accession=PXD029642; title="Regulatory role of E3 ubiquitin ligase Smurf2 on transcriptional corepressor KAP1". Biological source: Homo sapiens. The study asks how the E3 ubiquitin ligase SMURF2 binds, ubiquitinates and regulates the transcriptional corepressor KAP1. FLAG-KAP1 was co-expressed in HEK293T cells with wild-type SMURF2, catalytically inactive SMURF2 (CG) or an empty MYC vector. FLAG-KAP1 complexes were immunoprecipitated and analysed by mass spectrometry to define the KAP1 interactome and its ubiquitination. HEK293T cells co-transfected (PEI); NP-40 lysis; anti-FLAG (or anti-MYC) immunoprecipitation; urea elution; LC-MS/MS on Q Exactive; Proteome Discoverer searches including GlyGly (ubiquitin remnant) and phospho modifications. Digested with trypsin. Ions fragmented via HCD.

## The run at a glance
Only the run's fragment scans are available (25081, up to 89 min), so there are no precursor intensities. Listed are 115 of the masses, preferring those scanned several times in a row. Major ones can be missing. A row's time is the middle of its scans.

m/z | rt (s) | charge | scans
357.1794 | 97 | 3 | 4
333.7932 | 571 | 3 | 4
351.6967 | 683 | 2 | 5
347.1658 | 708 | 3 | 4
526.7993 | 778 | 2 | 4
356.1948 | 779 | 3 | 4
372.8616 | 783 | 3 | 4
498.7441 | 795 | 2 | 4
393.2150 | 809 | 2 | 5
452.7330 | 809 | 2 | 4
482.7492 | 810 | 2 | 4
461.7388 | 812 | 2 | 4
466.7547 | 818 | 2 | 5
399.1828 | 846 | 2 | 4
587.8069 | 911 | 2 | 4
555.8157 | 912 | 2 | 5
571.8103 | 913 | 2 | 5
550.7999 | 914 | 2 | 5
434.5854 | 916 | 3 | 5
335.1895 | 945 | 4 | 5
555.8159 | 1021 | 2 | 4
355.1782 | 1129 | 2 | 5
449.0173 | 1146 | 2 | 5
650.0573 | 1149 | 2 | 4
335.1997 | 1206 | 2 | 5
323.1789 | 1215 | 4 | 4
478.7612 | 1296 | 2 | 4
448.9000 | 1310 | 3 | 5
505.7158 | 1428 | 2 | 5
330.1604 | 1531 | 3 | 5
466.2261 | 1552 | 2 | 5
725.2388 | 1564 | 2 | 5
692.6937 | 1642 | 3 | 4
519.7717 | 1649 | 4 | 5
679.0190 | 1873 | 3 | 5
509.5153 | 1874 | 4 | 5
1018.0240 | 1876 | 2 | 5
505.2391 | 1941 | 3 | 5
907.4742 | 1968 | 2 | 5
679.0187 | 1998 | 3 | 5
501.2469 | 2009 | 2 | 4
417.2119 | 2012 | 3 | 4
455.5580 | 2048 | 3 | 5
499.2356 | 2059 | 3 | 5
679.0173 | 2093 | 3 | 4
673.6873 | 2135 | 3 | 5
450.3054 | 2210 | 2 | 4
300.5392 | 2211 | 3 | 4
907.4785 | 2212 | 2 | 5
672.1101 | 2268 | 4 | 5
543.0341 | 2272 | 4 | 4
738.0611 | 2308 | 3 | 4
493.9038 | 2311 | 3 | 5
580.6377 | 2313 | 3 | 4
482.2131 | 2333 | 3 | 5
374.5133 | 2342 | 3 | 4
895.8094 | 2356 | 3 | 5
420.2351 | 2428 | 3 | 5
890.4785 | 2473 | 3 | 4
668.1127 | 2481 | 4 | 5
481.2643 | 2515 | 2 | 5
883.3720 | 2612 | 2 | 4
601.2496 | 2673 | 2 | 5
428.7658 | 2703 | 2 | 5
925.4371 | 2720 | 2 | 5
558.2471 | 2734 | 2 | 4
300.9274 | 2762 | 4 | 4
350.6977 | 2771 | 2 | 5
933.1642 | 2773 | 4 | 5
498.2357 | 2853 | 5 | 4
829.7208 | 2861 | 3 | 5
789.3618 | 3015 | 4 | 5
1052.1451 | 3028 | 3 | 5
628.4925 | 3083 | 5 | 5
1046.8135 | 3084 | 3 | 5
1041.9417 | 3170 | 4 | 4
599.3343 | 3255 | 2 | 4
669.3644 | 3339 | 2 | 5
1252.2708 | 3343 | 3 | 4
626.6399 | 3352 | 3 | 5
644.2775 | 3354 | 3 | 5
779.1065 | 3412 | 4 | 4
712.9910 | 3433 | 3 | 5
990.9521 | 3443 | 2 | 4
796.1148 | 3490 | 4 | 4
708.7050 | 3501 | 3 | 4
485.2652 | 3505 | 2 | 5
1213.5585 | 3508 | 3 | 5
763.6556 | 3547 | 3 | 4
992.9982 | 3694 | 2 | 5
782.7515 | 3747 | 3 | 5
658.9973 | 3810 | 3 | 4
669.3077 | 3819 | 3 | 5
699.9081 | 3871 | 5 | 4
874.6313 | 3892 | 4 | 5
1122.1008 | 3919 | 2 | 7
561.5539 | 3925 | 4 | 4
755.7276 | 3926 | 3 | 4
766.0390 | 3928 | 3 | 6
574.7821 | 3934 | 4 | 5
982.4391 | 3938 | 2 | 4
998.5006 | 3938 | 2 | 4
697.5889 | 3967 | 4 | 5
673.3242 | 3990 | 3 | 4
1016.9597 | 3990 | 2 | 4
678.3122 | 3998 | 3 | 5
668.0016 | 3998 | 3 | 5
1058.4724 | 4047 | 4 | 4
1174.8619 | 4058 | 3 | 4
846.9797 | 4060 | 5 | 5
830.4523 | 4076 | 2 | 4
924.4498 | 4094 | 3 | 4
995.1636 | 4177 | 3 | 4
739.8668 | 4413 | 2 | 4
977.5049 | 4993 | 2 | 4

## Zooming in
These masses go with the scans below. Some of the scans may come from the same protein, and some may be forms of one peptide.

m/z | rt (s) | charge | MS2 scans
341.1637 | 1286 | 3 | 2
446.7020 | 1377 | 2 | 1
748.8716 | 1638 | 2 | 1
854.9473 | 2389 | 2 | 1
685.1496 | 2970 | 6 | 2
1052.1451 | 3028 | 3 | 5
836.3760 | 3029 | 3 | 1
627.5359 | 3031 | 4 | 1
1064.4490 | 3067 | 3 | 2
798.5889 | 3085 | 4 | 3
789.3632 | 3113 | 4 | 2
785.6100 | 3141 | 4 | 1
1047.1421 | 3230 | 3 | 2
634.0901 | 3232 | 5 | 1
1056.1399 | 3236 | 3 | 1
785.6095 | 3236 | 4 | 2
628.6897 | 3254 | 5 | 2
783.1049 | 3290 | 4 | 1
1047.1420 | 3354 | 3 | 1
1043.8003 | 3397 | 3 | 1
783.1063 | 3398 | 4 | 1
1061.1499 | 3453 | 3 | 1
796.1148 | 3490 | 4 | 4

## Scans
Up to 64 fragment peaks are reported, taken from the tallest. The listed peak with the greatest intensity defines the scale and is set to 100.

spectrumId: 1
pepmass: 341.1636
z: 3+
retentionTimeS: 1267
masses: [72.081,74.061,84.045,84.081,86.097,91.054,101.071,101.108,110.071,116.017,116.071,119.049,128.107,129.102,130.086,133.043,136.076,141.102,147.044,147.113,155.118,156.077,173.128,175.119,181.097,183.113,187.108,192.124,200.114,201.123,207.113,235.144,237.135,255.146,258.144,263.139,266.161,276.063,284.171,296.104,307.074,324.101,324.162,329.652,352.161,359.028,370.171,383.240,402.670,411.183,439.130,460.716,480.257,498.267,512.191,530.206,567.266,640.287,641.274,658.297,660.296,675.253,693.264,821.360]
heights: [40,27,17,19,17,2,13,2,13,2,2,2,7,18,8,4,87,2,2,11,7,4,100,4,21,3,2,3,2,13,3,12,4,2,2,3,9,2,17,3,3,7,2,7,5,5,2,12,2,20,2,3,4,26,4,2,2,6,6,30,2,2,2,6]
Peaks accounted for:
72.08 → immonium V
74.06 → y1++
84.08 → immonium K-NH3
101.11 → immonium K
110.07 → immonium H
129.10 → y1-H2O+
130.09 → y1-NH3+
133.04 → immonium C(cam)
136.08 → immonium Y
147.11 → y1+
173.13 → a2+
183.11 → b2-H2O+
192.12 → y3++
201.12 → b2+
235.14 → int VY-CO
237.14 → int VH
263.14 → int VY
266.16 → y2-H2O+
276.06 → int C(+57.02)N(+0.98)
284.17 → y2+
296.10 → int YC(+57.02)-CO
324.10 → int YC(+57.02)
329.65 → y5++
352.16 → int N(+0.98)VH
383.24 → y3+
402.67 → y6-NH3++
411.18 → y6++
439.13 → int YC(+57.02)N(+0.98)
460.72 → y7++
480.26 → y4-H2O+
498.27 → y4+
512.19 → int C(+57.02)N(+0.98)VH
641.27 → y5-NH3+
658.30 → y5+
821.36 → y6+
Match: TVYC(+57.02)N(+0.98)VHK
Conf.: confident
Protein: Transcription intermediary factor 1-beta (TRIM28, Q13263)

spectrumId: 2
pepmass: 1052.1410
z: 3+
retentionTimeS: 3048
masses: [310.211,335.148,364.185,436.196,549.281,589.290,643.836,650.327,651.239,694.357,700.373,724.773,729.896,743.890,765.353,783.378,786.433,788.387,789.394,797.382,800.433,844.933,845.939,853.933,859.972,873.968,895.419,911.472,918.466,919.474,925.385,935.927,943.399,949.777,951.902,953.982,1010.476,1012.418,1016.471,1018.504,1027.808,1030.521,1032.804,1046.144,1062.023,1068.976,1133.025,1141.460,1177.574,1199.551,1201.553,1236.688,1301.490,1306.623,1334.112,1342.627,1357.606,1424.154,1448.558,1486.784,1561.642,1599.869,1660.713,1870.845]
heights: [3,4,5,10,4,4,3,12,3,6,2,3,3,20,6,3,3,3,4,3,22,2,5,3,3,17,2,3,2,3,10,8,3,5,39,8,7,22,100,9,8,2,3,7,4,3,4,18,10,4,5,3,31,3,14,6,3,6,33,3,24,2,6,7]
Peaks accounted for:
310.21 → int PLV
335.15 → y2+
364.19 → b3+
436.20 → y3+
549.28 → y4+
650.33 → y5+
765.35 → y6+
788.39 → b13-H2O++
844.93 → b14-H2O++
853.93 → b14++
918.47 → b15-H2O++
925.39 → y7+
935.93 → y15++
1012.42 → y8+
1046.14 → p-H2O+++
1068.98 → y17++
1133.03 → y18++
1141.46 → y9+
1301.49 → y10+
1448.56 → y11+
1561.64 → y12+
1660.71 → y13+
1870.85 → y15+
Match: TVYC(+57.02)NVH(+15.99)KHEPLVLFC(+57.02)ESC(+57.02)DTLTC(+57.02)R
Conf.: tentative
Protein: Transcription intermediary factor 1-beta (TRIM28, Q13263), if the peptide is right

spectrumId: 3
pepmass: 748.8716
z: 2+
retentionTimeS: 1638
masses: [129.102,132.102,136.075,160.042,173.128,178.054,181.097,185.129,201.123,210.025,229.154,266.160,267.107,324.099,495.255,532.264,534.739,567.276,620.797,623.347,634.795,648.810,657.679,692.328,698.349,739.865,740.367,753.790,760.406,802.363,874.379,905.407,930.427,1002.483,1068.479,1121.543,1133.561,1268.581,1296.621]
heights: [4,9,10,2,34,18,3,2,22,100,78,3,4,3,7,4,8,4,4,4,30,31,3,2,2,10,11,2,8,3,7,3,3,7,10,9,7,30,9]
Against scan 1, this peptide measures about 475.26 Da heavier. The peaks in common include scan 1's b2+. Shifted by that mass, divided by the ion's charge: scan 1's y5+ to 1133.56 (y9+ here), y5++ to 567.28 (y9++ here), y6+ to 1296.62 (y10+ here), y6++ to 648.81 (y10++ here), y7++ to 698.35 (y11++ here).
Peaks accounted for:
132.10 → y1+
136.08 → immonium Y
173.13 → a2+
201.12 → b2+
229.15 → y2+
266.16 → int HK
267.11 → int HE
324.10 → int YC(+57.02)
495.26 → y4+
532.26 → int HKHE
567.28 → y9++
623.35 → y5+
634.80 → b10++
648.81 → y10++
698.35 → y11++
739.87 → p-H2O++
740.37 → p-H2O++ 13C
760.41 → y6+
874.38 → b7+
1002.48 → b8+
1121.54 → b9-H2O+
1133.56 → y9+
1268.58 → b10+
1296.62 → y10+
Match: TVYC(+57.02)NVHKHEPL
Conf.: confident
Protein: Transcription intermediary factor 1-beta (TRIM28, Q13263)

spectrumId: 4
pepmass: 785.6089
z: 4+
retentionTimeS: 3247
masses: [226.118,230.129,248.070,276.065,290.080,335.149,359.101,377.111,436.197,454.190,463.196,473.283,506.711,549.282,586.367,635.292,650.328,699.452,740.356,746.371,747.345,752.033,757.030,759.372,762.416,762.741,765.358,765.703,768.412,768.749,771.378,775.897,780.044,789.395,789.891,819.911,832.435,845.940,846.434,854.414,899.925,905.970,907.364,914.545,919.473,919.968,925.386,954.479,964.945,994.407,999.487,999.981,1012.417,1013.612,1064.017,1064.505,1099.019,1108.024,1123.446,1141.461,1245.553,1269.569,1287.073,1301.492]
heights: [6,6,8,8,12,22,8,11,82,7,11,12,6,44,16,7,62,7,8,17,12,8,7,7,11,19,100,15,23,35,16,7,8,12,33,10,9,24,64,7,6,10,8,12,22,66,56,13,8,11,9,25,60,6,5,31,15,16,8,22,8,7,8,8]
Peaks accounted for:
248.07 → int SC(+57.02)
276.07 → int C(+57.02)N(+0.98)
290.08 → int C(+57.02)E
335.15 → y2+
359.10 → int C(+57.02)ES-H2O
377.11 → int C(+57.02)ES
436.20 → y3+
454.19 → y7-H2O++
463.20 → y7++
506.71 → y8++
549.28 → y4+
635.29 → b10++
650.33 → y5+
740.36 → b12++
747.35 → y6-H2O+
765.36 → y6+
789.89 → b13++
846.43 → b14++
919.97 → b15++
925.39 → y7+
994.41 → y8-H2O+
999.98 → b16++
1012.42 → y8+
1064.51 → b17++
1099.02 → b18-H2O++
1108.02 → b18++
1123.45 → y9-H2O+
1141.46 → y9+
1245.55 → b20++
1269.57 → b10+
1287.07 → b21-H2O++
1301.49 → y10+
Match: TVYC(+57.02)N(+0.98)VHKHEPLVLFC(+57.02)ESC(+57.02)DTLTC(+57.02)R
Conf.: leaning
Protein: Transcription intermediary factor 1-beta (TRIM28, Q13263), if the peptide is right

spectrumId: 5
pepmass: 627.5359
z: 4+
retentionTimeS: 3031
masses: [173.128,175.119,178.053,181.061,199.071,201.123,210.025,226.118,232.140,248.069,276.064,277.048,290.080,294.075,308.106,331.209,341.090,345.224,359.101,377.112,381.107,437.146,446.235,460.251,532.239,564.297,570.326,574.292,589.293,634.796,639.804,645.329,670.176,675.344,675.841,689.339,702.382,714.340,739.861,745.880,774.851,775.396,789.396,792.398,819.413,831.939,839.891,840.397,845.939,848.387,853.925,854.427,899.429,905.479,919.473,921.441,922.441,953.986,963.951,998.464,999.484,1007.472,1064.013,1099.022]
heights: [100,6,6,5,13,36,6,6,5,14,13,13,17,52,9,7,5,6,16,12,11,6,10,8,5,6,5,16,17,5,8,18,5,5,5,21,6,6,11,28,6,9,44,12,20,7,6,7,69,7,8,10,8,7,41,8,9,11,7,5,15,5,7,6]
Peaks accounted for:
173.13 → a2+
201.12 → b2+
248.07 → int SC(+57.02)
276.06 → y2-H2O+
290.08 → int C(+57.02)E
294.08 → y2+
308.11 → int FC(+57.02)
359.10 → int C(+57.02)ES-H2O
377.11 → int C(+57.02)ES
381.11 → y3+
437.15 → int FC(+57.02)E
564.30 → b14+++
634.80 → b10++
670.18 → y5+
739.86 → b12++
789.40 → b13++
845.94 → b14++
919.47 → b15++
999.48 → b16++
1064.01 → b17++
1099.02 → b18-NH3++
Match: TVYC(+57.02)NVHKHEPLVLFC(+57.02)ESC(+57.02)D
Conf.: fairly confident
Protein: Transcription intermediary factor 1-beta (TRIM28, Q13263)

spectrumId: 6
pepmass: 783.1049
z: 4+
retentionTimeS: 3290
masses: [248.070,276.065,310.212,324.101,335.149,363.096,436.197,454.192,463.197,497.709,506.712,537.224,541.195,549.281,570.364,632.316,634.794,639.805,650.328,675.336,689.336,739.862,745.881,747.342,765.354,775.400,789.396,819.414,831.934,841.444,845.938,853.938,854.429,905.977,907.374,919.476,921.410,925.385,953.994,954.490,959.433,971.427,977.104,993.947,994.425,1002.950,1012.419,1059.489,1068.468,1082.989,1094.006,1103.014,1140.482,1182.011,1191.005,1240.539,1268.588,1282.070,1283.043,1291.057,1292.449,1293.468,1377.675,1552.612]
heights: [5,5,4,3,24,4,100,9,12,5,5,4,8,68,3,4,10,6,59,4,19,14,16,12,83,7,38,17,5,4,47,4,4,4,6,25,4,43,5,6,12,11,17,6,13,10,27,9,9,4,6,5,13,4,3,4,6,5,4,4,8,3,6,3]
Compared with scan 5, the neutral mass is about 622.28 Da heavier. The peaks in common include scan 5's b10++, b12++, b13++, b14++ and b15++. Shifted by that mass: scan 5's y5+ to 1292.45 (y10+ here).
Peaks accounted for:
248.07 → int SC(+57.02)
276.07 → int C(+57.02)D
310.21 → int PLV
324.10 → int YC(+57.02)
335.15 → y2+
363.10 → int SC(+57.02)D
436.20 → y3+
454.19 → y7-H2O++
463.20 → y7++
497.71 → y8-H2O++
506.71 → y8++
541.20 → int LFC(+47.98)E
549.28 → y4+
570.36 → int PLVLF
632.32 → y5-H2O+
634.79 → b10++
650.33 → y5+
739.86 → b12++
747.34 → y6-H2O+
765.35 → y6+
789.40 → b13++
845.94 → b14++
907.37 → y7-H2O+
919.48 → b15++
925.39 → y7+
977.10 → y23+++
1012.42 → y8+
1059.49 → b17++
1094.01 → b18-H2O++
1103.01 → b18++
1240.54 → b20++
1268.59 → b10+
1291.06 → b21++
1292.45 → y10+
1552.61 → y12+
Match: TVYC(+57.02)NVHKHEPLVLFC(+47.98)ESC(+57.02)DTLTC(+57.02)R
Conf.: fairly confident
Protein: Transcription intermediary factor 1-beta (TRIM28, Q13263)

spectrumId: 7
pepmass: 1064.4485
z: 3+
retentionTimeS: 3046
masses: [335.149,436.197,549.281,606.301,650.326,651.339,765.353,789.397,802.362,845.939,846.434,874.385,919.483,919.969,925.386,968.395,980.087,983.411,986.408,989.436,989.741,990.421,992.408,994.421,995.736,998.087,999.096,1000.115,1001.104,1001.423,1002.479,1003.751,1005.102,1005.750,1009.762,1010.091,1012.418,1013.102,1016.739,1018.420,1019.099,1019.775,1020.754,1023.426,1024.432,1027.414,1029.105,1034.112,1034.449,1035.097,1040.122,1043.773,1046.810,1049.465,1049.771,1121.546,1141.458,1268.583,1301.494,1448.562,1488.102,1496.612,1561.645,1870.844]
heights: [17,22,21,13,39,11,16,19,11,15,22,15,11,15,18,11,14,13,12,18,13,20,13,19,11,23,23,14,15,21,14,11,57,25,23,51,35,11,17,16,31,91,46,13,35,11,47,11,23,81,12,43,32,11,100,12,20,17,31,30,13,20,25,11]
Against scan 6, this peptide measures about 61.93 Da heavier. Recurring here: scan 6's y2+, y3+, y4+, y5+, y6+, y7+ and y8+.
Peaks accounted for:
335.15 → y2+
436.20 → y3+
549.28 → y4+
650.33 → y5+
765.35 → y6+
874.39 → b7+
925.39 → y7+
1002.48 → b8+
1012.42 → y8+
1141.46 → y9+
1301.49 → y10+
1448.56 → y11+
1561.65 → y12+
1870.84 → y15+
Match: TVYC(+57.02)NVHKHEPLVLFC(+57.02)ESC(+57.02)DTLTC(+57.02)R, carrying an iron(III) ion in place of three protons (+52.911 Da) at an undetermined site
Conf.: fairly confident
Protein: Transcription intermediary factor 1-beta (TRIM28, Q13263)

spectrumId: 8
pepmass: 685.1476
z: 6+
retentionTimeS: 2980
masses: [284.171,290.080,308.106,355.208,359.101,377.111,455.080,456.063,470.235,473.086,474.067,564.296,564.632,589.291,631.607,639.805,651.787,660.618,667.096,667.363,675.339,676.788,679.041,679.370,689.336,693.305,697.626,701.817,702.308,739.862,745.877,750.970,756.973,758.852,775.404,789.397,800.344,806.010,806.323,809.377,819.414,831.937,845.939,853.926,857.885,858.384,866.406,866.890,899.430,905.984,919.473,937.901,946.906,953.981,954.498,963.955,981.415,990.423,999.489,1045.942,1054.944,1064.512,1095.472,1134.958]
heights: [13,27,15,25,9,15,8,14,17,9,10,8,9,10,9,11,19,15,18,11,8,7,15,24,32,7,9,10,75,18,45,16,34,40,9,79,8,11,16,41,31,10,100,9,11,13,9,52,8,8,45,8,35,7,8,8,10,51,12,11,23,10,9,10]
Against scan 5, this peptide measures about 1598.73 Da heavier. The peaks in common include that scan's b12++, b13++, b14++, b14+++, b15++ and b16++.
Peaks accounted for:
284.17 → y2+
290.08 → int C(+57.02)E
308.11 → int FC(+57.02)
355.21 → y3+
359.10 → int C(+57.02)ES-H2O
377.11 → int C(+57.02)ES
470.24 → y4+
564.30 → b14+++
564.63 → b14+++ 13C
631.61 → y15+++
651.79 → y10++
660.62 → y16+++
693.31 → y11-H2O++
702.31 → y11++
739.86 → b12++
756.97 → y18+++
758.85 → y12++
789.40 → b13++
809.38 → y13++
845.94 → b14++
857.89 → y14-H2O++
858.38 → y14-NH3++
866.89 → y14++
919.47 → b15++
937.90 → y15-H2O++
946.91 → y15++
981.42 → y16-H2O++
990.42 → y16++
999.49 → b16++
1045.94 → y17-H2O++
1054.94 → y17++
1134.96 → y18++
Match: TVYC(+57.02)NVHKHEPLVLFC(+57.02)ESC(+57.02)DTLTC(+57.02)RDC(+57.02)QLN(+0.98)AHK
Conf.: leaning
Protein: Transcription intermediary factor 1-beta (TRIM28, Q13263), if the peptide is right

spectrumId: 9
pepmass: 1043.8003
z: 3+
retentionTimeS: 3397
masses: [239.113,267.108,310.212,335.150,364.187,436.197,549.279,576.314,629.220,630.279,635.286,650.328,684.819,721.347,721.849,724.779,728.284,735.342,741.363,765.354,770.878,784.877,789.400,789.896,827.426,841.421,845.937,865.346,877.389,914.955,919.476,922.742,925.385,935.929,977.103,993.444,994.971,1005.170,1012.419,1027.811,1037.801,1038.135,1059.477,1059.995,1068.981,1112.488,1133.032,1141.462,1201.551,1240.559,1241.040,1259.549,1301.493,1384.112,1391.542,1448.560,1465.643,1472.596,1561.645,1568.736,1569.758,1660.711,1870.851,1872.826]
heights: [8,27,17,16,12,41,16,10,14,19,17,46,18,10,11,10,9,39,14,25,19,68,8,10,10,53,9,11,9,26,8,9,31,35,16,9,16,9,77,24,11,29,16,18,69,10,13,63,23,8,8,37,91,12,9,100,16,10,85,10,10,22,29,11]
Same neutral mass as scan 6, in a different charge state, but 2 min later. A modification may sit on another residue here, which would move the fragments between the two sites. Recurring here: that scan's y2+, y3+, y4+, y5+, y6+, y7+ and y8+.
Peaks accounted for:
239.11 → int HE-CO
267.11 → int HE
310.21 → int PLV
335.15 → y2+
364.19 → b3+
436.20 → y3+
549.28 → y4+
629.22 → b5+
630.28 → b10++
650.33 → y5+
724.78 → y11++
728.28 → b6+
735.34 → b12++
765.35 → y6+
784.88 → b13++
841.42 → b14++
865.35 → b7+
914.96 → b15++
922.74 → y22+++
925.39 → y7+
935.93 → y15++
993.44 → b8+
994.97 → b16++
1012.42 → y8+
1037.80 → p-H2O+++
1038.14 → p-NH3+++
1068.98 → y17++
1112.49 → b9-H2O+
1133.03 → y18++
1141.46 → y9+
1201.55 → y19++
1259.55 → b10+
1301.49 → y10+
1448.56 → y11+
1561.65 → y12+
1568.74 → b13+
1660.71 → y13+
1870.85 → y15+
Match: TVYC(+47.98)NVHKHEPLVLFC(+57.02)ESC(+57.02)DTLTC(+57.02)R
Conf.: fairly confident
Protein: Transcription intermediary factor 1-beta (TRIM28, Q13263)

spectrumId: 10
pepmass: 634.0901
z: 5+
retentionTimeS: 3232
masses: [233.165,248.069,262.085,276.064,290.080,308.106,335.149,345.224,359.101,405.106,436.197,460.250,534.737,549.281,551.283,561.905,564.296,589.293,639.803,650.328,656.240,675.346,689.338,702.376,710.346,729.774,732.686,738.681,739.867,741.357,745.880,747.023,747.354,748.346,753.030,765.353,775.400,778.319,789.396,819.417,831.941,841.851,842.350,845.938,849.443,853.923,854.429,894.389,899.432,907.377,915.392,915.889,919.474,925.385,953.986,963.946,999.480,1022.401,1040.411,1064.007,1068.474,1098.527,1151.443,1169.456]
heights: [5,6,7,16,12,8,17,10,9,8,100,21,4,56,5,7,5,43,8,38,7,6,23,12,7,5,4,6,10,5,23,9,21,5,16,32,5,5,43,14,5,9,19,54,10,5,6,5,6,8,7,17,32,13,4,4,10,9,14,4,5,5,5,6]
Relative to scan 7, this peptide measures about 24.91 Da lighter. Shared peaks include scan 7's y2+, y3+, y4+, y5+, y6+ and y7+.
Peaks accounted for:
248.07 → int S(+27.99)C(+57.02)-CO
262.09 → int TC(+57.02)
276.06 → int S(+27.99)C(+57.02)
290.08 → int C(+57.02)E
308.11 → int FC(+57.02)
335.15 → y2+
405.11 → int C(+57.02)ES(+27.99)
436.20 → y3+
549.28 → y4+
564.30 → b14+++
650.33 → y5+
656.24 → y10-H2O++
729.77 → y11-H2O++
739.87 → b12++
765.35 → y6+
789.40 → b13++
845.94 → b14++
907.38 → y7-H2O+
919.47 → b15++
925.39 → y7+
999.48 → b16++
1022.40 → y8-H2O+
1040.41 → y8+
1064.01 → b17++
1151.44 → y9-H2O+
1169.46 → y9+
Match: TVYC(+57.02)NVHKHEPLVLFC(+57.02)ES(+27.99)C(+57.02)DTLTC(+57.02)R
Conf.: fairly confident
Protein: Transcription intermediary factor 1-beta (TRIM28, Q13263)

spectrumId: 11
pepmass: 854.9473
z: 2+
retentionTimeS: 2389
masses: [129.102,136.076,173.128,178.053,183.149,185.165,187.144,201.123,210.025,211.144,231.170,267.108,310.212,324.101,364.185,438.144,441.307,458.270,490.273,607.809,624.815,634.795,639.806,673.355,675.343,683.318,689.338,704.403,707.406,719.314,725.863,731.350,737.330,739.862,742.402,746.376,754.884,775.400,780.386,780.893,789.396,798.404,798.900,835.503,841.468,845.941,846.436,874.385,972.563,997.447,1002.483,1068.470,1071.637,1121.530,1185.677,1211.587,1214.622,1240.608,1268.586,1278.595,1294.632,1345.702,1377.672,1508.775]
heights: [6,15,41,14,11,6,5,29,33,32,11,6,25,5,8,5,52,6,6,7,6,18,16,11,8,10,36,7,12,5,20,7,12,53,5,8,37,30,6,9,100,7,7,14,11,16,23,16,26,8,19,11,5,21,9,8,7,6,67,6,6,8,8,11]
Relative to scan 3, this peptide measures about 212.15 Da heavier. Shared peaks include scan 3's b2+, b7+, b8+, b10+ and b10++. Shifted by that mass: scan 3's y2+ to 441.31 (y4+ here), y4+ to 707.41 (y6+ here), y5+ to 835.50 (y7+ here), y6+ to 972.56 (y8+ here), y9+ to 1345.70 (y11+ here).
Peaks accounted for:
136.08 → immonium Y
173.13 → a2+
183.15 → int PL-CO
201.12 → b2+
211.14 → int PL
231.17 → y2+
267.11 → int HE
310.21 → int PLV
324.10 → int YC(+57.02)
364.19 → b3+
438.14 → int YC(+57.02)N
441.31 → y4+
634.80 → b10++
673.36 → y11++
683.32 → b11++
707.41 → y6+
719.31 → b6-H2O+
731.35 → b12-NH3++
737.33 → b6+
739.86 → b12++
746.38 → y12-NH3++
754.88 → y12++
780.39 → b13-H2O++
780.89 → b13-NH3++
789.40 → b13++
835.50 → y7+
845.94 → p-H2O++
846.44 → p-NH3++
874.39 → b7+
972.56 → y8+
1002.48 → b8+
1071.64 → y9+
1121.53 → b9-H2O+
1185.68 → y10+
1268.59 → b10+
1345.70 → y11+
1508.78 → y12+
Match: TVYC(+57.02)NVHKHEPLVL
Conf.: confident
Protein: Transcription intermediary factor 1-beta (TRIM28, Q13263)

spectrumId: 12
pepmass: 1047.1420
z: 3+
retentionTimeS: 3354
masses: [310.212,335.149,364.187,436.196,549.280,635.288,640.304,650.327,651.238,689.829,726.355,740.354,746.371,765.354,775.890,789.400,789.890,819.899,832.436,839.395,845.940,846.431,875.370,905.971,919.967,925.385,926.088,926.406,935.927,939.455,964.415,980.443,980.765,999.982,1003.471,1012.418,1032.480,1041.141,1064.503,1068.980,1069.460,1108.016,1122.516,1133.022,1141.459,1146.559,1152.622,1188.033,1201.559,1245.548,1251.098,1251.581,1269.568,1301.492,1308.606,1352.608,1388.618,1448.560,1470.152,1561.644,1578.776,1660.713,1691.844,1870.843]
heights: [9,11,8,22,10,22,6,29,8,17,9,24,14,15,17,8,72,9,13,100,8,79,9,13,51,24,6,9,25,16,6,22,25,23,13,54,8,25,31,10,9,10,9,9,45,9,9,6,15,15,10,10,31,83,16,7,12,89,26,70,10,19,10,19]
Compared with scan 1, this peptide measures about 2117.94 Da heavier. Moved by the same mass, divided by the ion's charge: scan 1's y1++ to 1133.02 (y18++ here), y3++ to 1251.10 (y20++ here), y5++ to 1388.62 (y22++ here), y6++ to 1470.15 (y23++ here).
Peaks accounted for:
310.21 → int PLV
335.15 → y2+
364.19 → b3+
436.20 → y3+
549.28 → y4+
635.29 → b10++
650.33 → y5+
740.35 → b12++
765.35 → y6+
789.89 → b13++
846.43 → b14++
875.37 → b7+
919.97 → b15++
925.39 → y7+
935.93 → y15++
999.98 → b16++
1003.47 → b8+
1012.42 → y8+
1041.14 → p-H2O+++
1064.50 → b17++
1068.98 → y17++
1108.02 → b18++
1122.52 → b9-H2O+
1133.02 → y18++
1141.46 → y9+
1188.03 → b19++
1201.56 → y19++
1245.55 → b20++
1251.10 → y20++
1269.57 → b10+
1301.49 → y10+
1308.61 → y21++
1352.61 → b22++
1388.62 → y22++
1448.56 → y11+
1470.15 → y23++
1561.64 → y12+
1578.78 → b13+
1660.71 → y13+
1691.84 → b14+
1870.84 → y15+
Match: TVYC(+57.02)N(+0.98)VHKHEPLVLFC(+57.02)ESC(+57.02)DTLTC(+57.02)R
Conf.: fairly confident
Protein: Transcription intermediary factor 1-beta (TRIM28, Q13263)

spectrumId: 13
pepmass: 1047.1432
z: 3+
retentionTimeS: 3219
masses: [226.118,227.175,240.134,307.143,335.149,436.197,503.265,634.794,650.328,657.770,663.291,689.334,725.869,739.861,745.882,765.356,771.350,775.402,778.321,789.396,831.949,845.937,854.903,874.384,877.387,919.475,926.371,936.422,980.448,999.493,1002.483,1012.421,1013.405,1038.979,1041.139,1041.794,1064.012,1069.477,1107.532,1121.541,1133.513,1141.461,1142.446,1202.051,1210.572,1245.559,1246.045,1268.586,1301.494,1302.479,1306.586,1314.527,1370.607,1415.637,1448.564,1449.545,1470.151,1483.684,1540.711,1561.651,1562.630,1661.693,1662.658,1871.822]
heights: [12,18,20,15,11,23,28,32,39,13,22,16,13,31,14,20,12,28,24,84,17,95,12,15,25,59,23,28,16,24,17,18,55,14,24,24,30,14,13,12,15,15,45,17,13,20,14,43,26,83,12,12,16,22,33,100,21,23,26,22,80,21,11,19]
Peaks accounted for: -
Match: unidentified

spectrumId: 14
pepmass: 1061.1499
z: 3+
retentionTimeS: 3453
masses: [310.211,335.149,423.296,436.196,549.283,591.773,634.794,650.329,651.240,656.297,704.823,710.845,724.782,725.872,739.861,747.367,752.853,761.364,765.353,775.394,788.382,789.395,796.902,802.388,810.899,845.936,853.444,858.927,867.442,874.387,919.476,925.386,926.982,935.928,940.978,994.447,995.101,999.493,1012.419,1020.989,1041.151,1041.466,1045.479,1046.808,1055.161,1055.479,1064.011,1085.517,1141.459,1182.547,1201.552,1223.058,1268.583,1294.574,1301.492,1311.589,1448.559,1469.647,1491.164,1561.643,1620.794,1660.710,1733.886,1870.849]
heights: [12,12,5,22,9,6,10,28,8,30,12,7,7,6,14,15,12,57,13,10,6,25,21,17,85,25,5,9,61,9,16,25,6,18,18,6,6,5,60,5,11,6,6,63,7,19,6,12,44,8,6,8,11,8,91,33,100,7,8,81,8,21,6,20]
Relative to scan 7, this peptide measures about 9.90 Da lighter. Recurring here: scan 7's y6+, y7+, y8+, y9+, y10+, y11+, y12+ and y15+.
Peaks accounted for:
310.21 → int PLV
335.15 → y2+
423.30 → int PLVL
436.20 → y3+
549.28 → y4+
591.77 → b9++
650.33 → y5+
656.30 → b10++
704.82 → b11++
724.78 → y11++
752.85 → b12-NH3++
761.36 → b12++
765.35 → y6+
802.39 → b13-NH3++
810.90 → b13++
858.93 → b14-NH3++
867.44 → b14++
874.39 → b7+
925.39 → y7+
935.93 → y15++
940.98 → b15++
994.45 → y23+++
1012.42 → y8+
1020.99 → b16++
1045.48 → b8+
1055.48 → p-NH3+++
1085.52 → b17++
1141.46 → y9+
1182.55 → b9+
1223.06 → y19++
1294.57 → b10-NH3+
1301.49 → y10+
1311.59 → b10+
1448.56 → y11+
1491.16 → y23++
1561.64 → y12+
1620.79 → b13+
1660.71 → y13+
1733.89 → b14+
1870.85 → y15+
Match: TVYC(+57.02)NVHK(+43.01)HEPLVLFC(+57.02)ESC(+57.02)DTLTC(+57.02)R
Conf.: fairly confident
Protein: Transcription intermediary factor 1-beta (TRIM28, Q13263)

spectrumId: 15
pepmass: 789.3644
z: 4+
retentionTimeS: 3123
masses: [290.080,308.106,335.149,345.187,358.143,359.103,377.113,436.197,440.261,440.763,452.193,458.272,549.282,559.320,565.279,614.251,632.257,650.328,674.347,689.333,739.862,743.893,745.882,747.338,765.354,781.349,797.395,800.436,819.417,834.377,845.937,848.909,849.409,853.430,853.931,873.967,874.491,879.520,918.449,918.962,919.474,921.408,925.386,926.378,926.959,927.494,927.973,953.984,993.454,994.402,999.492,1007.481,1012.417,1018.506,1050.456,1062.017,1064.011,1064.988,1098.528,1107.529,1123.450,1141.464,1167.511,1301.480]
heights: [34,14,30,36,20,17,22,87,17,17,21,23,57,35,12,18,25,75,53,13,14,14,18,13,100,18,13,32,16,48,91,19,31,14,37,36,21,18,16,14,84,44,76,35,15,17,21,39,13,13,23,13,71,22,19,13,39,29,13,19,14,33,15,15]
Peaks accounted for:
335.15 → y2+
359.10 → int C(+57.02)ES-H2O
377.11 → int C(+57.02)ES
436.20 → y3+
549.28 → y4+
650.33 → y5+
747.34 → y6-H2O+
765.35 → y6+
797.40 → b13++
853.93 → b14++
918.96 → b15-NH3++
925.39 → y7+
994.40 → y8-H2O+
1007.48 → b16++
1012.42 → y8+
1123.45 → y9-H2O+
1141.46 → y9+
1301.48 → y10+
Match: TVYC(+57.02)NVHKH(+15.99)EPLVLFC(+57.02)ESC(+57.02)DTLTC(+57.02)R
Conf.: doubtful
Also possible: TVYC(+57.02)NVH(+15.99)KHEPLVLFC(+57.02)ESC(+57.02)DTLTC(+57.02)R - doubtful; TVYC(+57.02)NVHKHEP(+15.99)LVLFC(+57.02)ESC(+57.02)DTLTC(+57.02)R - doubtful
The fragments leave the site open.
Protein: Transcription intermediary factor 1-beta (TRIM28, Q13263), if the peptide is right

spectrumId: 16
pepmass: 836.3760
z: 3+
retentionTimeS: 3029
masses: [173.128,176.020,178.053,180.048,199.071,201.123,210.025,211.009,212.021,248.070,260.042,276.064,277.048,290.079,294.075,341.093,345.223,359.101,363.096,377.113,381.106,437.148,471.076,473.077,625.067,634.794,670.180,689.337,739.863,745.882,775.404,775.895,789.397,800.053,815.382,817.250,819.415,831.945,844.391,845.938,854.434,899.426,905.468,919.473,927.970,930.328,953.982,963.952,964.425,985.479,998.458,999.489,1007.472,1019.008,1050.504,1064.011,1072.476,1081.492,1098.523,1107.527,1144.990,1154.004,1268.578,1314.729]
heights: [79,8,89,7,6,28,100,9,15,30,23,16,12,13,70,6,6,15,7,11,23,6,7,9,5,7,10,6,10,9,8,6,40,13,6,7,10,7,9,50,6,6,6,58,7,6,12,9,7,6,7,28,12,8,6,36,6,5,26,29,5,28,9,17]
Same neutral mass as scan 5, at another charge and at about the same time. The peaks in common include that scan's b13++, b14++, b15++, b16++, b17++, y2+, y3+ and y5+.
Peaks accounted for:
173.13 → a2+
201.12 → b2+
248.07 → int SC(+57.02)
276.06 → y2-H2O+
290.08 → int C(+57.02)E
294.08 → y2+
359.10 → int C(+57.02)ES-H2O
363.10 → y3-H2O+
377.11 → int C(+57.02)ES
381.11 → y3+
437.15 → int FC(+57.02)E
634.79 → b10++
670.18 → y5+
739.86 → b12++
789.40 → b13++
817.25 → y6+
845.94 → b14++
919.47 → b15++
930.33 → y7+
999.49 → b16++
1064.01 → b17++
1072.48 → y17++
1098.52 → b18-H2O++
1107.53 → b18++
1144.99 → y18-H2O++
1154.00 → y18++
1268.58 → b10+
Match: TVYC(+57.02)NVHKHEPLVLFC(+57.02)ESC(+57.02)D
Conf.: confident
Protein: Transcription intermediary factor 1-beta (TRIM28, Q13263)

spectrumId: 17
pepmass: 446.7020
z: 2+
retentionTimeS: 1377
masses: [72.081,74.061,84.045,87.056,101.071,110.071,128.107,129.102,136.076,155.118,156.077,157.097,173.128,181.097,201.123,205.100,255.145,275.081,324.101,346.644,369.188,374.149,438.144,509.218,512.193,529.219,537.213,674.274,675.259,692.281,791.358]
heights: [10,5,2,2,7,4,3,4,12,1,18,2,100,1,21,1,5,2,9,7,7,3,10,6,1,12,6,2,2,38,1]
Compared with scan 3, this peptide measures about 604.34 Da lighter. Recurring here: scan 3's b2+. Moved by the same mass, divided by the ion's charge: scan 3's y9+ to 529.22 (y4+ here), y10+ to 692.28 (y5+ here), y10++ to 346.64 (y5++ here).
Peaks accounted for:
72.08 → immonium V
74.06 → a1+
87.06 → immonium N
110.07 → immonium H
136.08 → immonium Y
156.08 → y1+
173.13 → a2+
201.12 → b2+
255.15 → y2+
275.08 → int C(+57.02)N
324.10 → int YC(+57.02)
346.64 → y5++
369.19 → y3+
374.15 → int C(+57.02)NV
438.14 → int YC(+57.02)N
512.19 → y4-NH3+
529.22 → y4+
537.21 → int VYC(+57.02)N
675.26 → y5-NH3+
692.28 → y5+
791.36 → y6+
Match: TVYC(+57.02)NVH
Conf.: confident
Protein: Transcription intermediary factor 1-beta (TRIM28, Q13263)

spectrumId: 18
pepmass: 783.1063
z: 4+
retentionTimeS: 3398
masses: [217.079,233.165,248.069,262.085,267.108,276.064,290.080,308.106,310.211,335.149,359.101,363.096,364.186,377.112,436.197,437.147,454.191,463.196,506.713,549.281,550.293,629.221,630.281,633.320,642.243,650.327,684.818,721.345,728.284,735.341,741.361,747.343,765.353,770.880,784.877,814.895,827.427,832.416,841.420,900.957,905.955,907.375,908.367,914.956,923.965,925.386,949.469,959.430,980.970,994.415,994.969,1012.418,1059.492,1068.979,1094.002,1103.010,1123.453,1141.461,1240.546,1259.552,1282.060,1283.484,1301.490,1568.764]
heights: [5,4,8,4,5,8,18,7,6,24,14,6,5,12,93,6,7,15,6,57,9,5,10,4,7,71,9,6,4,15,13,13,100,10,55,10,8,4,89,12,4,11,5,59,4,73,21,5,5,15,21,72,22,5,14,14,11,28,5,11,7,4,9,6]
The same precursor as scan 6, but 2 min later. A modification may sit on another residue here, which would move the fragments between the two sites. Recurring here: scan 6's y3+, y4+, y5+, y6+, y7+, y7++, y8+ and y8++.
Peaks accounted for:
248.07 → int SC(+57.02)
262.09 → int TC(+57.02)
267.11 → int HE
276.06 → int C(+57.02)D
290.08 → int C(+57.02)E
308.11 → int FC(+57.02)
310.21 → int PLV
335.15 → y2+
359.10 → int C(+57.02)ES-H2O
363.10 → int SC(+57.02)D
364.19 → b3+
377.11 → int C(+57.02)ES
436.20 → y3+
437.15 → int FC(+57.02)E
454.19 → y7-H2O++
463.20 → y7++
506.71 → y8++
549.28 → y4+
629.22 → b5+
630.28 → b10++
642.24 → y10-H2O++
650.33 → y5+
735.34 → b12++
747.34 → y6-H2O+
765.35 → y6+
784.88 → b13++
832.42 → b14-H2O++
841.42 → b14++
905.96 → b15-H2O++
907.38 → y7-H2O+
908.37 → y7-NH3+
914.96 → b15++
925.39 → y7+
994.42 → y8-H2O+
994.97 → b16++
1012.42 → y8+
1059.49 → b17++
1068.98 → y17++
1094.00 → b18-H2O++
1103.01 → b18++
1123.45 → y9-H2O+
1141.46 → y9+
1240.55 → b20++
1259.55 → b10+
1282.06 → b21-H2O++
1283.48 → y10-H2O+
1301.49 → y10+
1568.76 → b13+
Match: TVYC(+47.98)NVHKHEPLVLFC(+57.02)ESC(+57.02)DTLTC(+57.02)R
Conf.: fairly confident
Protein: Transcription intermediary factor 1-beta (TRIM28, Q13263)

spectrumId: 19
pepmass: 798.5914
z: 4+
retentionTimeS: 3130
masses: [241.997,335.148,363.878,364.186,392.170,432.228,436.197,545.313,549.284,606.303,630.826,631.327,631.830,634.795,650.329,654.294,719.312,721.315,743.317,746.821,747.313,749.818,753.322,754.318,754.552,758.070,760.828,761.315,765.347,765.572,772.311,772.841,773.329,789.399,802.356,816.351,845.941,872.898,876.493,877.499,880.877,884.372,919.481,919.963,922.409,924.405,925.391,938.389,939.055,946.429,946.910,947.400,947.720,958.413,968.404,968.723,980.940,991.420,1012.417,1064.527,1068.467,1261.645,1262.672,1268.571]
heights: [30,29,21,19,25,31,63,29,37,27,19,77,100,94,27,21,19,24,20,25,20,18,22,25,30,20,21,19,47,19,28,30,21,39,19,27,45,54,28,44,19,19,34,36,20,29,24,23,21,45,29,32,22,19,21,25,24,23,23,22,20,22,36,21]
The same neutral mass as scan 7, in a different charge state. A modification may sit on another residue here, which would move the fragments between the two sites. Shared peaks include that scan's y2+, y3+, y4+, y5+, y6+, y7+ and y8+.
Peaks accounted for:
335.15 → y2+
364.19 → b3+
436.20 → y3+
549.28 → y4+
634.80 → b10++
650.33 → y5+
719.31 → b6-H2O+
765.35 → y6+
773.33 → y18+++
789.40 → b13++
845.94 → b14++
919.48 → b15++
925.39 → y7+
1012.42 → y8+
1268.57 → b10+
Match: TVYC(+57.02)NVHKHEPLVLFC(+57.02)ESC(+57.02)DTLTC(+57.02)R with an iron(III) ion in place of three protons (+52.911 Da); the site is not settled
Conf.: fairly confident
Protein: Transcription intermediary factor 1-beta (TRIM28, Q13263)

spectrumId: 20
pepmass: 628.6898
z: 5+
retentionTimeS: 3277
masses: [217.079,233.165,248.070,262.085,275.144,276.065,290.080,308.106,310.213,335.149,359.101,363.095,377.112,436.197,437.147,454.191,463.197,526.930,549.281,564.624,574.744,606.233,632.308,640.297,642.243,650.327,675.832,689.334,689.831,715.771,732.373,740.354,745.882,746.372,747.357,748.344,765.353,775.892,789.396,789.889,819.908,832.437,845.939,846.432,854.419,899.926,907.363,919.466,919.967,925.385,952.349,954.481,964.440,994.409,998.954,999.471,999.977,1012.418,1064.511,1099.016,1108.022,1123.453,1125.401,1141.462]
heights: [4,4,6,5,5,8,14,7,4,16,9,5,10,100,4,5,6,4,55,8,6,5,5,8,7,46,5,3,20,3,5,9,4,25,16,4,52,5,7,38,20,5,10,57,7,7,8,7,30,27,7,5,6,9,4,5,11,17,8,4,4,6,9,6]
Same neutral mass as scan 12, in a different charge state. The peaks in common include scan 12's y2+, y3+, y4+, y5+, y6+, y7+, y8+ and y9+.
Peaks accounted for:
248.07 → int SC(+57.02)
262.09 → int TC(+57.02)
275.14 → y4++
276.07 → int C(+57.02)N(+0.98)
290.08 → int C(+57.02)E
308.11 → int FC(+57.02)
310.21 → int PLV
335.15 → y2+
359.10 → int C(+57.02)ES-H2O
363.10 → int SC(+57.02)D
377.11 → int C(+57.02)ES
436.20 → y3+
437.15 → int FC(+57.02)E
454.19 → y7-H2O++
463.20 → y7++
526.93 → b13+++
549.28 → y4+
564.62 → b14+++
642.24 → y10-H2O++
650.33 → y5+
715.77 → y11-H2O++
740.35 → b12++
765.35 → y6+
789.89 → b13++
846.43 → b14++
919.97 → b15++
925.39 → y7+
994.41 → y8-H2O+
999.98 → b16++
1012.42 → y8+
1064.51 → b17++
1099.02 → b18-H2O++
1108.02 → b18++
1123.45 → y9-H2O+
1141.46 → y9+
Match: TVYC(+57.02)N(+0.98)VHKHEPLVLFC(+57.02)ESC(+57.02)DTLTC(+57.02)R
Conf.: leaning
Protein: Transcription intermediary factor 1-beta (TRIM28, Q13263), if the peptide is right

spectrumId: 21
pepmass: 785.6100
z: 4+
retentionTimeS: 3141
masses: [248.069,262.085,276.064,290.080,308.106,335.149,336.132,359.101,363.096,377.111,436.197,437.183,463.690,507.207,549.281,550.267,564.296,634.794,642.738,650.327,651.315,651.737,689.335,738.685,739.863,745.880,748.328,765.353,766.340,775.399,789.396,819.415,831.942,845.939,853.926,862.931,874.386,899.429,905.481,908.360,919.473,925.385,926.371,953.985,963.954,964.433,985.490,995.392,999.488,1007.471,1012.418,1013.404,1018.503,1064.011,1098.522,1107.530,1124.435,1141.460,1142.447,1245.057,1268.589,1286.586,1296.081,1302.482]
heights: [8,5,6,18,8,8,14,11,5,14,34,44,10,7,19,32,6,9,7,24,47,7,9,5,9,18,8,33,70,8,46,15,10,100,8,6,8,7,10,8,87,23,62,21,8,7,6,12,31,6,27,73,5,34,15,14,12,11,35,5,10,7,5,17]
Peaks accounted for: -
Match: unknown

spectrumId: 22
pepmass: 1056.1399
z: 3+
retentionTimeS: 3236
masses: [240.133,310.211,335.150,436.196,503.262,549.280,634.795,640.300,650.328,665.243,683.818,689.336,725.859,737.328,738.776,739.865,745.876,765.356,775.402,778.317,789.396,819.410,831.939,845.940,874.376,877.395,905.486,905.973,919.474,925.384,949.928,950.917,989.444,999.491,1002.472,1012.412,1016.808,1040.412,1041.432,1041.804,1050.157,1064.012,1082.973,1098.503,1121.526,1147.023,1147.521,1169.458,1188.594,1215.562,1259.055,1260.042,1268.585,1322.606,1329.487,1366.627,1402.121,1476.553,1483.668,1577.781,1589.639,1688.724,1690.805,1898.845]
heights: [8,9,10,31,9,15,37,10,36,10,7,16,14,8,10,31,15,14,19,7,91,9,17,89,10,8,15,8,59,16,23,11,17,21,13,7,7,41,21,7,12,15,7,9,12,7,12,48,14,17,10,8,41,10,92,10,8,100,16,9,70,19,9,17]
Same neutral mass as scan 10, in a different charge state and at about the same time. Shared peaks include scan 10's y2+, y3+, y4+, y5+, y6+, y7+, y8+ and y9+.
Peaks accounted for:
310.21 → int PLV
335.15 → y2+
436.20 → y3+
549.28 → y4+
634.80 → b10++
650.33 → y5+
665.24 → y10++
737.33 → b6+
738.78 → y11++
739.87 → b12++
765.36 → y6+
789.40 → b13++
845.94 → b14++
919.47 → b15++
925.38 → y7+
949.93 → y15++
989.44 → y23+++
999.49 → b16++
1002.47 → b8+
1040.41 → y8+
1064.01 → b17++
1082.97 → y17++
1121.53 → b18++
1147.02 → y18++
1147.52 → y18++ 13C
1169.46 → y9+
1215.56 → y19++
1259.06 → b20++
1268.59 → b10+
1329.49 → y10+
1402.12 → y22++
1476.55 → y11+
1483.67 → y23++
1577.78 → b13+
1589.64 → y12+
1688.72 → y13+
1898.85 → y15+
Match: TVYC(+57.02)NVHKHEPLVLFC(+57.02)ES(+27.99)C(+57.02)DTLTC(+57.02)R
Conf.: fairly confident
Protein: Transcription intermediary factor 1-beta (TRIM28, Q13263)

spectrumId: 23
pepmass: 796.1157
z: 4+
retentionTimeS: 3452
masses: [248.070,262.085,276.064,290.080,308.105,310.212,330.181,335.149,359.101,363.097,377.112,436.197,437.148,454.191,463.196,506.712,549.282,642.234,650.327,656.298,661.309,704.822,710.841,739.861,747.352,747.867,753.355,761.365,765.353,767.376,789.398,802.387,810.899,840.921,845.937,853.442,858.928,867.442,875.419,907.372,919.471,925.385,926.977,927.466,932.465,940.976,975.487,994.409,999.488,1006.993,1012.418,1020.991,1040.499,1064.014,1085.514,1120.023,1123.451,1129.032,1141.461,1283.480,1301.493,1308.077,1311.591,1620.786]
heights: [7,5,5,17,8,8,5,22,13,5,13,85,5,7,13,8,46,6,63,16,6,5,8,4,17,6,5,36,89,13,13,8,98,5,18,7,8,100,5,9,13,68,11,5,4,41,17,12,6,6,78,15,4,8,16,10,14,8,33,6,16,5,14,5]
Same neutral mass as scan 14, in a different charge state and at about the same time. The peaks in common include scan 14's y3+, y4+, y5+, y6+, y7+, y8+, y9+ and y10+.
Peaks accounted for:
248.07 → int SC(+57.02)
262.09 → int TC(+57.02)
276.06 → int C(+57.02)D
290.08 → int C(+57.02)E
308.11 → int FC(+57.02)
310.21 → int PLV
335.15 → y2+
359.10 → int C(+57.02)ES-H2O
363.10 → int SC(+57.02)D
377.11 → int C(+57.02)ES
436.20 → y3+
437.15 → int FC(+57.02)E
454.19 → y7-H2O++
463.20 → y7++
506.71 → y8++
549.28 → y4+
650.33 → y5+
656.30 → b10++
704.82 → b11++
761.37 → b12++
765.35 → y6+
802.39 → b13-NH3++
810.90 → b13++
858.93 → b14-NH3++
867.44 → b14++
907.37 → y7-H2O+
925.39 → y7+
932.47 → b15-NH3++
940.98 → b15++
994.41 → y8-H2O+
1012.42 → y8+
1020.99 → b16++
1085.51 → b17++
1120.02 → b18-H2O++
1123.45 → y9-H2O+
1129.03 → b18++
1141.46 → y9+
1283.48 → y10-H2O+
1301.49 → y10+
1308.08 → b21-H2O++
1311.59 → b10+
1620.79 → b13+
Match: TVYC(+57.02)NVHK(+43.01)HEPLVLFC(+57.02)ESC(+57.02)DTLTC(+57.02)R
Conf.: fairly confident
Protein: Transcription intermediary factor 1-beta (TRIM28, Q13263)

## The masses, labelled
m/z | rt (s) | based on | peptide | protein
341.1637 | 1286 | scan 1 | TVYC(+57.02)N(+0.98)VHK | TRIM28
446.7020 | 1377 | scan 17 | TVYC(+57.02)NVH | TRIM28
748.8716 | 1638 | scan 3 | TVYC(+57.02)NVHKHEPL | TRIM28
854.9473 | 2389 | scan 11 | TVYC(+57.02)NVHKHEPLVL | TRIM28
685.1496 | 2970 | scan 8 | TVYC(+57.02)NVHKHEPLVLFC(+57.02)ESC(+57.02)DTLTC(+57.02)RDC(+57.02)QLN(+0.98)AHK (uncertain) | TRIM28, if the peptide is right
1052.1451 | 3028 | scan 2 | TVYC(+57.02)NVH(+15.99)KHEPLVLFC(+57.02)ESC(+57.02)DTLTC(+57.02)R (only a guess) | TRIM28, if the peptide is right
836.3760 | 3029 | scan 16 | TVYC(+57.02)NVHKHEPLVLFC(+57.02)ESC(+57.02)D | TRIM28
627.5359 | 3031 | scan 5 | TVYC(+57.02)NVHKHEPLVLFC(+57.02)ESC(+57.02)D | TRIM28
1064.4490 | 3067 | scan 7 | TVYC(+57.02)NVHKHEPLVLFC(+57.02)ESC(+57.02)DTLTC(+57.02)R and an iron(III) ion in place of three protons (+52.911 Da), position not fixed by the fragments | TRIM28
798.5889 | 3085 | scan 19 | TVYC(+57.02)NVHKHEPLVLFC(+57.02)ESC(+57.02)DTLTC(+57.02)R with an iron(III) ion in place of three protons (+52.911 Da); the site is not settled | TRIM28
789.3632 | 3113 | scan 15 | TVYC(+57.02)NVHKH(+15.99)EPLVLFC(+57.02)ESC(+57.02)DTLTC(+57.02)R (only a guess) | TRIM28, if the peptide is right
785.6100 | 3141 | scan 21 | unknown | -
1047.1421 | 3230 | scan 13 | unknown | -
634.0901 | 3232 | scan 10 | TVYC(+57.02)NVHKHEPLVLFC(+57.02)ES(+27.99)C(+57.02)DTLTC(+57.02)R | TRIM28
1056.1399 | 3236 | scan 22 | TVYC(+57.02)NVHKHEPLVLFC(+57.02)ES(+27.99)C(+57.02)DTLTC(+57.02)R | TRIM28
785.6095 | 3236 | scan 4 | TVYC(+57.02)N(+0.98)VHKHEPLVLFC(+57.02)ESC(+57.02)DTLTC(+57.02)R (uncertain) | TRIM28, if the peptide is right
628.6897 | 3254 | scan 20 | TVYC(+57.02)N(+0.98)VHKHEPLVLFC(+57.02)ESC(+57.02)DTLTC(+57.02)R (uncertain) | TRIM28, if the peptide is right
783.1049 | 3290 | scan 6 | TVYC(+57.02)NVHKHEPLVLFC(+47.98)ESC(+57.02)DTLTC(+57.02)R | TRIM28
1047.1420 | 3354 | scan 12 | TVYC(+57.02)N(+0.98)VHKHEPLVLFC(+57.02)ESC(+57.02)DTLTC(+57.02)R | TRIM28
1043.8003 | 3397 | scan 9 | TVYC(+47.98)NVHKHEPLVLFC(+57.02)ESC(+57.02)DTLTC(+57.02)R | TRIM28
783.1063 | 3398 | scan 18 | TVYC(+47.98)NVHKHEPLVLFC(+57.02)ESC(+57.02)DTLTC(+57.02)R | TRIM28
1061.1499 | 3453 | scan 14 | TVYC(+57.02)NVHK(+43.01)HEPLVLFC(+57.02)ESC(+57.02)DTLTC(+57.02)R | TRIM28
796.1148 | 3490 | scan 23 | TVYC(+57.02)NVHK(+43.01)HEPLVLFC(+57.02)ESC(+57.02)DTLTC(+57.02)R | TRIM28

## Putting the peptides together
- Scans 1, 3, 5, 6, 7, 9, 10, 11, 12, 14, 16, 17, 18, 19, 22 and 23: 6 peptides of Transcription intermediary factor 1-beta (TRIM28, Q13263). These scans cover residues 206-230 of its 835 residues. Scans 2, 4, 8, 15 and 20 may belong here too.